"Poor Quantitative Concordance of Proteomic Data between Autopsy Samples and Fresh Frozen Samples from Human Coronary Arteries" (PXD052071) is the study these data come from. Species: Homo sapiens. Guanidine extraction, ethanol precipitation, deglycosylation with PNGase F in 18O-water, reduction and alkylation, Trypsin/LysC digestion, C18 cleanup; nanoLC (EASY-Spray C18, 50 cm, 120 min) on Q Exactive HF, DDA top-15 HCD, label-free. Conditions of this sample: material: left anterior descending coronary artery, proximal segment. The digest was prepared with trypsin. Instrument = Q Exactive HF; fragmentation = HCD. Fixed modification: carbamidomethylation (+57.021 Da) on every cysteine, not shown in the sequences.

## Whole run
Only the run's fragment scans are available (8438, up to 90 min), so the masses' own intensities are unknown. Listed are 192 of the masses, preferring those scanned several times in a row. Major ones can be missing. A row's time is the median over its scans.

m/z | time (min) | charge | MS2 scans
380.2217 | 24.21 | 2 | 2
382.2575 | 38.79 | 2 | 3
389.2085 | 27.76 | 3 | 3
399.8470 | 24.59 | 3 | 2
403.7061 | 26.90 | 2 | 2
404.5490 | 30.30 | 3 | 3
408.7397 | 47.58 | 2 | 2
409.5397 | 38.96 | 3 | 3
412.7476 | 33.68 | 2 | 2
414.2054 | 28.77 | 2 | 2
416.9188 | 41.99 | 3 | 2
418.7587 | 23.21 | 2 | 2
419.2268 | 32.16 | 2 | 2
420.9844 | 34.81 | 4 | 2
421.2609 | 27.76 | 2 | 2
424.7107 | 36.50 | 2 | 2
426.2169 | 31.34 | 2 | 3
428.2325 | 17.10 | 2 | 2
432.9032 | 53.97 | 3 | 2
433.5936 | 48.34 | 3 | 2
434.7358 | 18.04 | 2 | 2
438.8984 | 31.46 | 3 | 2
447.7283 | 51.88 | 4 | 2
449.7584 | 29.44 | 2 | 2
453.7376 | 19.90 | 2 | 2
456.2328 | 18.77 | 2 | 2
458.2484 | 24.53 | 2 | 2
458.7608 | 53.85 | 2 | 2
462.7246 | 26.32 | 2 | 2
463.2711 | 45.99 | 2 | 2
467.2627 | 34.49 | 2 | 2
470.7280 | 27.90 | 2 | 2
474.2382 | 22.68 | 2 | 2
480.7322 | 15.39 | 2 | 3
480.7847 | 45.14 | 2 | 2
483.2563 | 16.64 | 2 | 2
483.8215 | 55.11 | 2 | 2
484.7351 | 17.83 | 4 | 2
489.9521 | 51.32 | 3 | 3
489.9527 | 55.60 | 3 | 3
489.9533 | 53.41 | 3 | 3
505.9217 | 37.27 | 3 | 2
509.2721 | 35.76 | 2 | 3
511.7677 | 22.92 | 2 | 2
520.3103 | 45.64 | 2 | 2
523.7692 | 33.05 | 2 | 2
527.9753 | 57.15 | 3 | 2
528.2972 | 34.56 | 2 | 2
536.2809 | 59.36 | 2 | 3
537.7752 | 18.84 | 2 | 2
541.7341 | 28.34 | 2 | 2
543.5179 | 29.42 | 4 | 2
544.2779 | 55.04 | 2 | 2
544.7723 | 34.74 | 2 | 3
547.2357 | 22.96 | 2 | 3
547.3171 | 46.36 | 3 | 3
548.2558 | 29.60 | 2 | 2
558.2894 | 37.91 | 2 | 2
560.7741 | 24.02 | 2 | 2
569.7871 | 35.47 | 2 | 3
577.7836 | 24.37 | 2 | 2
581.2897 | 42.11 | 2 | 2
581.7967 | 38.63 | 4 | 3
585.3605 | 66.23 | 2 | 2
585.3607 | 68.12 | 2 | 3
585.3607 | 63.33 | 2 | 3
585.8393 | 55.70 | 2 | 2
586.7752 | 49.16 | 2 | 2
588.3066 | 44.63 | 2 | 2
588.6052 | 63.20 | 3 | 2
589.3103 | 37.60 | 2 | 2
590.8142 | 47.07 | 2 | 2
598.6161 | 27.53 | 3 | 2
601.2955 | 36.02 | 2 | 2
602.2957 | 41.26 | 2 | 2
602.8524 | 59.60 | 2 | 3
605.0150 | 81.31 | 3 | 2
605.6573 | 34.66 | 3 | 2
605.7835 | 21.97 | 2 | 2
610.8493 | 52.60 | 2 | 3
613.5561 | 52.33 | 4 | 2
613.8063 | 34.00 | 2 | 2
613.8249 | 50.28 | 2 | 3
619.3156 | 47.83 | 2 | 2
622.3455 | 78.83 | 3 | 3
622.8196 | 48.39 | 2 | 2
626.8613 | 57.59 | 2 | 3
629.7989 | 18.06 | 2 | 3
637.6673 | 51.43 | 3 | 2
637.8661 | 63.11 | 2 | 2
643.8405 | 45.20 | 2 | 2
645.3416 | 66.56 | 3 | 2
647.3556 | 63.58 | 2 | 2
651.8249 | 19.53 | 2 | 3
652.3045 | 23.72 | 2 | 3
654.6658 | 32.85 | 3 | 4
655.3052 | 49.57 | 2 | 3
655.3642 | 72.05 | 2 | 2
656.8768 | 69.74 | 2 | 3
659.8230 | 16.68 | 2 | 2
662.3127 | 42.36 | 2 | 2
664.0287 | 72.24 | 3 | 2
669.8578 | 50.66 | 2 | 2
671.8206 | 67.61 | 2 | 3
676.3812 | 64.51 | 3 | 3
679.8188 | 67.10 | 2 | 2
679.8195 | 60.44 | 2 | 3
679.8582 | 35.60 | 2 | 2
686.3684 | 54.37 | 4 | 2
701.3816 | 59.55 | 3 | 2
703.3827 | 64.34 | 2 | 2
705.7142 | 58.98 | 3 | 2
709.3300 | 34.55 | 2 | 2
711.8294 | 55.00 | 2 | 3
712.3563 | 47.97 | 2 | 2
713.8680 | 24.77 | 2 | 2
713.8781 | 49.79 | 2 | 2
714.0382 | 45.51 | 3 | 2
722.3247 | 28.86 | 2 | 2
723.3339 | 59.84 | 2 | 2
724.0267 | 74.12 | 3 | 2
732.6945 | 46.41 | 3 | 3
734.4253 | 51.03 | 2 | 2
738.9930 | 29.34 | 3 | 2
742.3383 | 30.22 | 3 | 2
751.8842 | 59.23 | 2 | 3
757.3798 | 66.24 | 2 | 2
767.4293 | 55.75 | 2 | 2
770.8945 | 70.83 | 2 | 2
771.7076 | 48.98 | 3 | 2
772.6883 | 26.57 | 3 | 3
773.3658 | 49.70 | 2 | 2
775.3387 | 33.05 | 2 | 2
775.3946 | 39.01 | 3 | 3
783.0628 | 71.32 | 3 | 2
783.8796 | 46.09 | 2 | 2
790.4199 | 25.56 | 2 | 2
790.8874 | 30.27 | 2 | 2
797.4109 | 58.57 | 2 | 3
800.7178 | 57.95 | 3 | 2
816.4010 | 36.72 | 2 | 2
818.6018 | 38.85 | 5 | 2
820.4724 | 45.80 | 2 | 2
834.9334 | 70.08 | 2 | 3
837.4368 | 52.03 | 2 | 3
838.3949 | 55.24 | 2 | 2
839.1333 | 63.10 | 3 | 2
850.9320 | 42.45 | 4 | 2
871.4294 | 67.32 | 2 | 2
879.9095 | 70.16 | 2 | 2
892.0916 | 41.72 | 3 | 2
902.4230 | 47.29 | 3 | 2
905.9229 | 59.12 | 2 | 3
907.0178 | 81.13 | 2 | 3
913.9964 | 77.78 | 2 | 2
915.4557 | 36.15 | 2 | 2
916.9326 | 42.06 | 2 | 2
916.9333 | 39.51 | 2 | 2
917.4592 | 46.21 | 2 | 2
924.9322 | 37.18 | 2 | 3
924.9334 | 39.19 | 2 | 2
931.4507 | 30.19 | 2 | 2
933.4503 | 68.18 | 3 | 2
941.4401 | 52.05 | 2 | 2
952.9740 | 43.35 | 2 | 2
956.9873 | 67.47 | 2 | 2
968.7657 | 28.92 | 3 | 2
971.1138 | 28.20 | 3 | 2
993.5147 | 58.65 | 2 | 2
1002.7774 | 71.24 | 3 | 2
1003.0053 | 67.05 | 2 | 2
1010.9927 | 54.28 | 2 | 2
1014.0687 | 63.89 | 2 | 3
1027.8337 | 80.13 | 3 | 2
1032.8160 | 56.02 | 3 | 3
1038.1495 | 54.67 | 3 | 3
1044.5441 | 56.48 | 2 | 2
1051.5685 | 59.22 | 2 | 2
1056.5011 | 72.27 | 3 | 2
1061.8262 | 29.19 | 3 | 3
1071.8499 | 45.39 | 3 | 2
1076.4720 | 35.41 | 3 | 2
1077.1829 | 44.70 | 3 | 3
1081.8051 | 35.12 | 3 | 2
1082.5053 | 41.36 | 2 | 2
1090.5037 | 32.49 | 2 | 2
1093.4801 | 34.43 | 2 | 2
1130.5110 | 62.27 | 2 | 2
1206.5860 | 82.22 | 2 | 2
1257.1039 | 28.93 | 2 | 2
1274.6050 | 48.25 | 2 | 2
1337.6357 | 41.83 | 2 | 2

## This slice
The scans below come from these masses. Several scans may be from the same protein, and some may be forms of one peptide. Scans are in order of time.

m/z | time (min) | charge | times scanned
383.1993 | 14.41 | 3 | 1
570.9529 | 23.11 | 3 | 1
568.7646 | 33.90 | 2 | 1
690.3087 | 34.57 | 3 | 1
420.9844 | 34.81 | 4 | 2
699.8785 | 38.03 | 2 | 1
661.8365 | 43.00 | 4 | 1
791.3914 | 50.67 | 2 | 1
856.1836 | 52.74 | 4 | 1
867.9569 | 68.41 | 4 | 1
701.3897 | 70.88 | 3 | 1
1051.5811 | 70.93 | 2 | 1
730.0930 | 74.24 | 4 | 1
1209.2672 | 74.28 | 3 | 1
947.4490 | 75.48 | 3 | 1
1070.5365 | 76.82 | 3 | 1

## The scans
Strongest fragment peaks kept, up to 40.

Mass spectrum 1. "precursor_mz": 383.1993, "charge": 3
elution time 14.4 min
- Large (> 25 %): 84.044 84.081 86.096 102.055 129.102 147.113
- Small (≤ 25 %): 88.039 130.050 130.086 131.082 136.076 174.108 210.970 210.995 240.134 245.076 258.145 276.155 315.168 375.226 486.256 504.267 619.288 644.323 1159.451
Candidates, best first:
#1 KTLDGELDEK (confidence 90%)
#2 LKGTEDEVEK (confidence 5%)
More than one sequence is compatible with the scan.
From: Laminin subunit beta-1 (LAMB1, P07942)
Peaks accounted for (top candidate): 84.044 = E-18 immonium, 84.081 = K-17 immonium, 86.096 = L/I immonium, 88.039 = D immonium, 102.055 = E immonium, 129.102 = y1-18, 130.086 = y1-17, 147.113 = y1, 258.145 = b5^2+, 276.155 = y2, 486.256 = y4-18, 504.267 = y4, 644.323 = b6

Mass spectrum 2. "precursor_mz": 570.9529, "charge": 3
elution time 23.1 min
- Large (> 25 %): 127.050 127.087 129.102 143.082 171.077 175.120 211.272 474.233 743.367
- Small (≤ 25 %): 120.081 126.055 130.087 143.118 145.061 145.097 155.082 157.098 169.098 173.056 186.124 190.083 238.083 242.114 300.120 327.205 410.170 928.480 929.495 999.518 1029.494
Candidates, best first:
#1 GDQGPSGLAGKP[Oxidation]GVP[Oxidation]GER (confidence 40%)
From: Collagen alpha-2(VIII) chain (COL8A2, P25067), if the peptide is right
Peaks accounted for: 145.061 = a2, 173.056 = b2, 175.120 = y1, 242.114 = internal-GPS, 300.120 = internal-P[Oxidation]GE, 474.233 = y4, 743.367 = y7, 928.480 = y9, 999.518 = y10

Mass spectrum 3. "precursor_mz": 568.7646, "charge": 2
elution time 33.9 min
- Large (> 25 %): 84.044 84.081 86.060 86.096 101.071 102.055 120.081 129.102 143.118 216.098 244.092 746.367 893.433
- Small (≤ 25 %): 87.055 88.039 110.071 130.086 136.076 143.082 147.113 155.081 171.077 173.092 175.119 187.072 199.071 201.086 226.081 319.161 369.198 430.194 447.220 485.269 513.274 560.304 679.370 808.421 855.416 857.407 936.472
Candidates, best first:
#1 NEFGEIQGDK (confidence 99%)
From: Protein-glutamine gamma-glutamyltransferase 2 (TGM2, P21980)
Peaks accounted for: 84.044 = E-18 immonium, 84.081 = K-17 immonium, 86.096 = L/I immonium, 87.055 = a1, 88.039 = D immonium, 101.071 = Q immonium, 102.055 = E immonium, 120.081 = F immonium, 129.102 = y1-18, 130.086 = y1-17, 147.113 = y1, 187.072 = internal-GE, 216.098 = a2, 226.081 = b2-18, 244.092 = b2, 319.161 = y3, 430.194 = y4-17, 447.220 = y4, 560.304 = y5, 746.367 = y7, 893.433 = y8

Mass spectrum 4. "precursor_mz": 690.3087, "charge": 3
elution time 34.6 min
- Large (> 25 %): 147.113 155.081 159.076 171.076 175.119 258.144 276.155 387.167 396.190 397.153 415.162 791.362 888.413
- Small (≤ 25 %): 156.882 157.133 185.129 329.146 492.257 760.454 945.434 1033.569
Candidates, best first:
#1 GPP[Oxidation]GAP[Oxidation]GEM[Oxidation]GPQGPP[Oxidation]GEP[Oxidation]GFR (confidence 15%)
#2 GPP[Oxidation]GAP[Oxidation]GEMGP[Oxidation]QGPP[Oxidation]GEP[Oxidation]GFR (confidence 15%)
#3 GP[Oxidation]P[Oxidation]GAP[Oxidation]GEMGPQGPP[Oxidation]GEP[Oxidation]GFR (confidence 5%)
Same sequence; the site is what is uncertain.
From: Collagen alpha-2(IV) chain (COL4A2, P08572), if the peptide is right
Peaks accounted for (top candidate): 155.081 = b2, 175.119 = y1, 396.190 = b5, 492.257 = y4, 791.362 = y7, 888.413 = y8, 945.434 = y9

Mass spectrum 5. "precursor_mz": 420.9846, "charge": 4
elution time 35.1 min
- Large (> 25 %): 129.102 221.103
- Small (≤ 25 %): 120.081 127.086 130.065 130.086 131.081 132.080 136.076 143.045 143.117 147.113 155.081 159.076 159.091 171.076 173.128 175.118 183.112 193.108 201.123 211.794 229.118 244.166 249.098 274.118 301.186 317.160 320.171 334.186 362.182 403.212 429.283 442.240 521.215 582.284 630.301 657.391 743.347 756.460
Candidates, best first:
#1 VEGDLKGPEVDIKGPK (confidence 45%)
#2 VEGDLKGPEVDLKGPK (confidence 45%)
Mass alone cannot separate the I and L versions.
From: Neuroblast differentiation-associated protein AHNAK (AHNAK, Q09666)
Peaks accounted for (top candidate): 129.102 = y1-18, 130.086 = y1-17, 147.113 = y1, 201.123 = a2, 229.118 = b2, 244.166 = y2, 301.186 = y3, 429.283 = y4, 657.391 = y6, 756.460 = y7

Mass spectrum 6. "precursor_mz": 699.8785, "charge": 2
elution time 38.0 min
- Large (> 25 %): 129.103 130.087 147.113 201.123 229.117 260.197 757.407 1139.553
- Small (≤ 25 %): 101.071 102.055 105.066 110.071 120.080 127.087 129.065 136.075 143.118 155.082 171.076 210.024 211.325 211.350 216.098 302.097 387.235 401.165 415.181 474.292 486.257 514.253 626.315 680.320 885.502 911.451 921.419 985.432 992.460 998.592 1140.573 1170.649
Candidates, best first:
#1 VEGDLKGPEVDIK (confidence 50%)
#2 VEGDLKGPEVDLK (confidence 50%)
Mass alone cannot separate the I and L versions.
From: Neuroblast differentiation-associated protein AHNAK (AHNAK, Q09666)
Peaks accounted for (top candidate): 102.055 = E immonium, 127.087 = internal-GP-28, 129.103 = y1-18, 130.087 = y1-17, 147.113 = y1, 155.082 = internal-GP, 201.123 = a2, 229.117 = b2, 260.197 = y2, 302.097 = internal-EGD, 401.165 = b4, 415.181 = internal-EGDL, 474.292 = y4, 486.257 = a5, 514.253 = b5, 757.407 = y7, 885.502 = y8, 998.592 = y9, 1139.553 = b11, 1170.649 = y11

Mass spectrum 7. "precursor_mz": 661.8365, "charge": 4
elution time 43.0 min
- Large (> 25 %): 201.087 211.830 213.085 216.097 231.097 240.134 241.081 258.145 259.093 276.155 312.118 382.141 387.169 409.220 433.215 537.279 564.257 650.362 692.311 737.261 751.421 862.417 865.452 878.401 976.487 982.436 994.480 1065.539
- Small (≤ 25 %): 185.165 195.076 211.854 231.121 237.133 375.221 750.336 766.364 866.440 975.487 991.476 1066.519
Candidates, best first:
#1 REFTESQLQEGKHVIGLQMGSNR (confidence 90%)
From: Transgelin (TAGLN, Q01995)
Peaks accounted for: 433.215 = b3, 564.257 = y5, 692.311 = y6, 750.336 = b6, 862.417 = y8, 878.401 = b7, 975.487 = y9, 991.476 = b8

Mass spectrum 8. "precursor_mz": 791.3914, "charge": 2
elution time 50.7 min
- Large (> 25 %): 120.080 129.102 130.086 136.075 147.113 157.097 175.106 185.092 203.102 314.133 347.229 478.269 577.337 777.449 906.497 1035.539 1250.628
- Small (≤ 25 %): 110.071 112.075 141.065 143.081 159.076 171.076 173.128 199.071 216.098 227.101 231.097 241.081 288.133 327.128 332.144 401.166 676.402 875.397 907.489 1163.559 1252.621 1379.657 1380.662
Candidates, best first:
#1 TTESQEETVVMSLK (confidence 99%)
From: Caldesmon (CALD1, Q05682)
Peaks accounted for: 129.102 = y1-18, 130.086 = y1-17, 147.113 = y1, 175.106 = a2, 185.092 = b2-18, 203.102 = b2, 216.098 = internal-SQ, 231.097 = internal-TE, 314.133 = b3-18, 332.144 = b3, 347.229 = y3, 401.166 = b4-18, 478.269 = y4, 577.337 = y5, 676.402 = y6, 777.449 = y7, 906.497 = y8, 1035.539 = y9, 1250.628 = y11, 1379.657 = y12, 1380.662 = y12 isotope

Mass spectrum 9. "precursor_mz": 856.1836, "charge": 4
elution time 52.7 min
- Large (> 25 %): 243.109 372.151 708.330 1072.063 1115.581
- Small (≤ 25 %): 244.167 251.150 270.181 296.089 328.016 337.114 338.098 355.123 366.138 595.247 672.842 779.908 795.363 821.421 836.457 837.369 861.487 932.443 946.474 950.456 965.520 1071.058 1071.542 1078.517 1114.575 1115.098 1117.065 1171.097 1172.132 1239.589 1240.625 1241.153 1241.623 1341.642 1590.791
Candidates, best first:
#1 NQELEDNVHISPN[Deamidated]GSIITIVGTRPSNHGTYR at M+2 (confidence 90%)
From: Basement membrane-specific heparan sulfate proteoglycan core protein (HSPG2, P98160)
Peaks accounted for: 243.109 = b2, 270.181 = internal-IVG, 355.123 = b3-17, 372.151 = b3, 672.842 = y12^2+, 779.908 = y14^2+, 836.457 = y15^2+, 1071.058 = y20^2+, 1114.575 = y21^2+

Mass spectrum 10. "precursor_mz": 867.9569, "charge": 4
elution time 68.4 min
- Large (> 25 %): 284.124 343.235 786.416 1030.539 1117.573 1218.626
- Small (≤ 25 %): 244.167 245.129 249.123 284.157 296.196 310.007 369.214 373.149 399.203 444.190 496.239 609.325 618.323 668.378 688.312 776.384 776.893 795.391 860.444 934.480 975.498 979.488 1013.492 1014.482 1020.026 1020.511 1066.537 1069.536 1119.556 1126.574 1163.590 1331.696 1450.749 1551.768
Candidates, best first:
#1 GGKPQFGLGELSAHATPAFTAVLTSPFPASGMPVK (confidence 90%)
From: Collagen alpha-2(VIII) chain (COL8A2, P25067)
Peaks accounted for: 245.129 = internal-PF, 249.123 = internal-FT, 343.235 = y3, 444.190 = internal-PASGM, 618.323 = y6, 776.384 = b16^2+, 776.893 = b16^2+ isotope, 786.416 = y8, 860.444 = b18^2+, 975.498 = b20-18^2+, 1020.026 = b21^2+, 1030.539 = y10, 1069.536 = b22^2+, 1117.573 = y11, 1218.626 = y12, 1331.696 = y13, 1450.749 = b15, 1551.768 = b16

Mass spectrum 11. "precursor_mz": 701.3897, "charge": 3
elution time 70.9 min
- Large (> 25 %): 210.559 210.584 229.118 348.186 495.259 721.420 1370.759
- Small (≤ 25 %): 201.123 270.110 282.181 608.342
Candidates, best first:
#1 LDVEFKPLAPDGVLLFSGGK (confidence 90%)
From: Basement membrane-specific heparan sulfate proteoglycan core protein (HSPG2, P98160)
Peaks accounted for: 201.123 = a2, 229.118 = b2, 270.110 = internal-PDG, 282.181 = internal-PLA, 348.186 = y4, 495.259 = y5, 608.342 = y6, 721.420 = y7, 1370.759 = y14

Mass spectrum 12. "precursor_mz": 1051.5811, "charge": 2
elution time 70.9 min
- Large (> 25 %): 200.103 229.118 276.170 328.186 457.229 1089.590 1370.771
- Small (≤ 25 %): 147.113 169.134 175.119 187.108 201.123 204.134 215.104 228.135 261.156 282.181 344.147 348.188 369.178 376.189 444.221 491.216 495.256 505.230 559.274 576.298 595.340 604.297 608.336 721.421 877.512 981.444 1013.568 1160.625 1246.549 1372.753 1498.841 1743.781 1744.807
Same neutral mass as scan 11, in a different charge state and at about the same time. The peaks in common include scan 11's b2, y4, y5, y6, y7 and y14.
Candidates, best first:
#1 LDVEFKPLAPDGVLLFSGGK (confidence 99%)
From: Basement membrane-specific heparan sulfate proteoglycan core protein (HSPG2, P98160)
Peaks accounted for: 147.113 = y1, 187.108 = y2-17, 201.123 = a2, 204.134 = y2, 215.104 = internal-DV, 229.118 = b2, 261.156 = y3, 276.170 = internal-FK, 282.181 = internal-PLA, 328.186 = b3, 344.147 = internal-DVE, 348.188 = y4, 369.178 = internal-PDGV, 376.189 = internal-VEF, 457.229 = b4, 491.216 = internal-DVEF, 495.256 = y5, 576.298 = a5, 595.340 = internal-PDGVLL, 604.297 = b5, 608.336 = y6, 721.421 = y7, 877.512 = y9, 1013.568 = b9, 1089.590 = y11, 1160.625 = y12, 1370.771 = y14, 1498.841 = y15

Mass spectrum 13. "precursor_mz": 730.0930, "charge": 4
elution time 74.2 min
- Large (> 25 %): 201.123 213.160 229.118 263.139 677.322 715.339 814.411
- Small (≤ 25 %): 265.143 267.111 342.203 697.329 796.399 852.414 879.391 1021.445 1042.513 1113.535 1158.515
Candidates, best first:
#1 HEFLTSVLDALSTDMVHAASDPSSSSGR (confidence 90%)
From: SPARC-related modular calcium-binding protein 2 (SMOC2, Q9H3U7)
Peaks accounted for: 201.123 = internal-LS, 213.160 = internal-VL, 229.118 = internal-LD, 267.111 = b2, 677.322 = y7, 697.329 = b6-18, 715.339 = b6, 796.399 = b7-18, 814.411 = b7, 879.391 = y9, 1021.445 = y11, 1042.513 = b9, 1158.515 = y12

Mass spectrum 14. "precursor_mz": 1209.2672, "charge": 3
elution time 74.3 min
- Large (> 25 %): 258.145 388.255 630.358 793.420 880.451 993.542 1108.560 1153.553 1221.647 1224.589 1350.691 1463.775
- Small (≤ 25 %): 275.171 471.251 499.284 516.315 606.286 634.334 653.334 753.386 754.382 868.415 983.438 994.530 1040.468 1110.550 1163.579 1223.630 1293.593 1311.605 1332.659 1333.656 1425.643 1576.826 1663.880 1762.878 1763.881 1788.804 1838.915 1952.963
Candidates, best first: unknown

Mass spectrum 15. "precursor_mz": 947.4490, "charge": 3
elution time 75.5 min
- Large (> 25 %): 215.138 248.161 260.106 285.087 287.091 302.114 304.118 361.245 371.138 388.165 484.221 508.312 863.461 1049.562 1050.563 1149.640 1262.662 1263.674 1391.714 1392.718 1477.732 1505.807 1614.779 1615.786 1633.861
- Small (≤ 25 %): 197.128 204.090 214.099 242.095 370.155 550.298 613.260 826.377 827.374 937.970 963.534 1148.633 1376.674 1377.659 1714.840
Candidates, best first:
#1 WN[Deamidated]ITMESYVVHTNYDEYAIFLTK at M+2 (confidence 85%)
From: Protein AMBP (AMBP, P02760)
Peaks accounted for: 248.161 = y2, 285.087 = b2-17, 302.114 = b2, 361.245 = y3, 508.312 = y4, 1376.674 = y11, 1477.732 = y12, 1614.779 = y13, 1615.786 = y13 isotope

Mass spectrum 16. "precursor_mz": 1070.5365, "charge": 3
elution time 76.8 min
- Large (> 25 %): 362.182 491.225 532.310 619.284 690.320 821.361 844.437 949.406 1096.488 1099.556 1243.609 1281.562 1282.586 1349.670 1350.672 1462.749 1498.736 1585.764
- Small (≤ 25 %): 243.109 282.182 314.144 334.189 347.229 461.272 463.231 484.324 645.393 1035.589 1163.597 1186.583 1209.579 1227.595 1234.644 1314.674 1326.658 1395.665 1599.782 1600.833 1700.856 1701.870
Candidates, best first:
#1 ANNNIDALEASIVISVSPSAGSPSAPGSSMPIR (confidence 60%)
From: Basement membrane-specific heparan sulfate proteoglycan core protein (HSPG2, P98160), if the peptide is right
Peaks accounted for: 844.437 = y8, 1096.488 = b11-17, 1099.556 = y11, 1186.583 = y12, 1209.579 = b12-17, 1243.609 = y13, 1498.736 = y16, 1585.764 = y17

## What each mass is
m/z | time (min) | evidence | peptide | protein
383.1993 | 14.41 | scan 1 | KTLDGELDEK | LAMB1
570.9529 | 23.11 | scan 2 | GDQGPSGLAGKP[Oxidation]GVP[Oxidation]GER (only a guess) | COL8A2, if the peptide is right
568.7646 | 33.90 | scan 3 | NEFGEIQGDK | TGM2
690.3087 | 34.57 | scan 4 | GPP[Oxidation]GAP[Oxidation]GEM[Oxidation]GPQGPP[Oxidation]GEP[Oxidation]GFR (only a guess) | COL4A2, if the peptide is right
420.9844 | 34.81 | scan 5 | VEGDLKGPEVDIKGPK (I or L uncertain) | AHNAK
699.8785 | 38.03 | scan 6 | VEGDLKGPEVDIK (I or L uncertain) | AHNAK
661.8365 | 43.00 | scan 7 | REFTESQLQEGKHVIGLQMGSNR | TAGLN
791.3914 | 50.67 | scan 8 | TTESQEETVVMSLK | CALD1
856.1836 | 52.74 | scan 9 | NQELEDNVHISPN[Deamidated]GSIITIVGTRPSNHGTYR at M+2 | HSPG2
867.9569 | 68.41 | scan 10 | GGKPQFGLGELSAHATPAFTAVLTSPFPASGMPVK | COL8A2
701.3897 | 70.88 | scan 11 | LDVEFKPLAPDGVLLFSGGK | HSPG2
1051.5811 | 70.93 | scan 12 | LDVEFKPLAPDGVLLFSGGK | HSPG2
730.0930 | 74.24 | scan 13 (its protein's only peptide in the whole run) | HEFLTSVLDALSTDMVHAASDPSSSSGR | SMOC2 (rests on one peptide)
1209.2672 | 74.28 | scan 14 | not assigned | -
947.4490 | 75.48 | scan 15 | WN[Deamidated]ITMESYVVHTNYDEYAIFLTK at M+2 | AMBP
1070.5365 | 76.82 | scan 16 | ANNNIDALEASIVISVSPSAGSPSAPGSSMPIR (uncertain) | HSPG2, if the peptide is right

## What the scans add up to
- Scans 5 and 6: 2 peptides of Neuroblast differentiation-associated protein AHNAK (AHNAK, Q09666). These scans cover residues 2604-2619 of its 5890 residues.
- Scans 9, 11 and 12: 2 peptides of Basement membrane-specific heparan sulfate proteoglycan core protein (HSPG2, P98160). These scans cover residues 3060-3090 and 3953-3972 of its 4391 residues. Scan 16 may belong here too.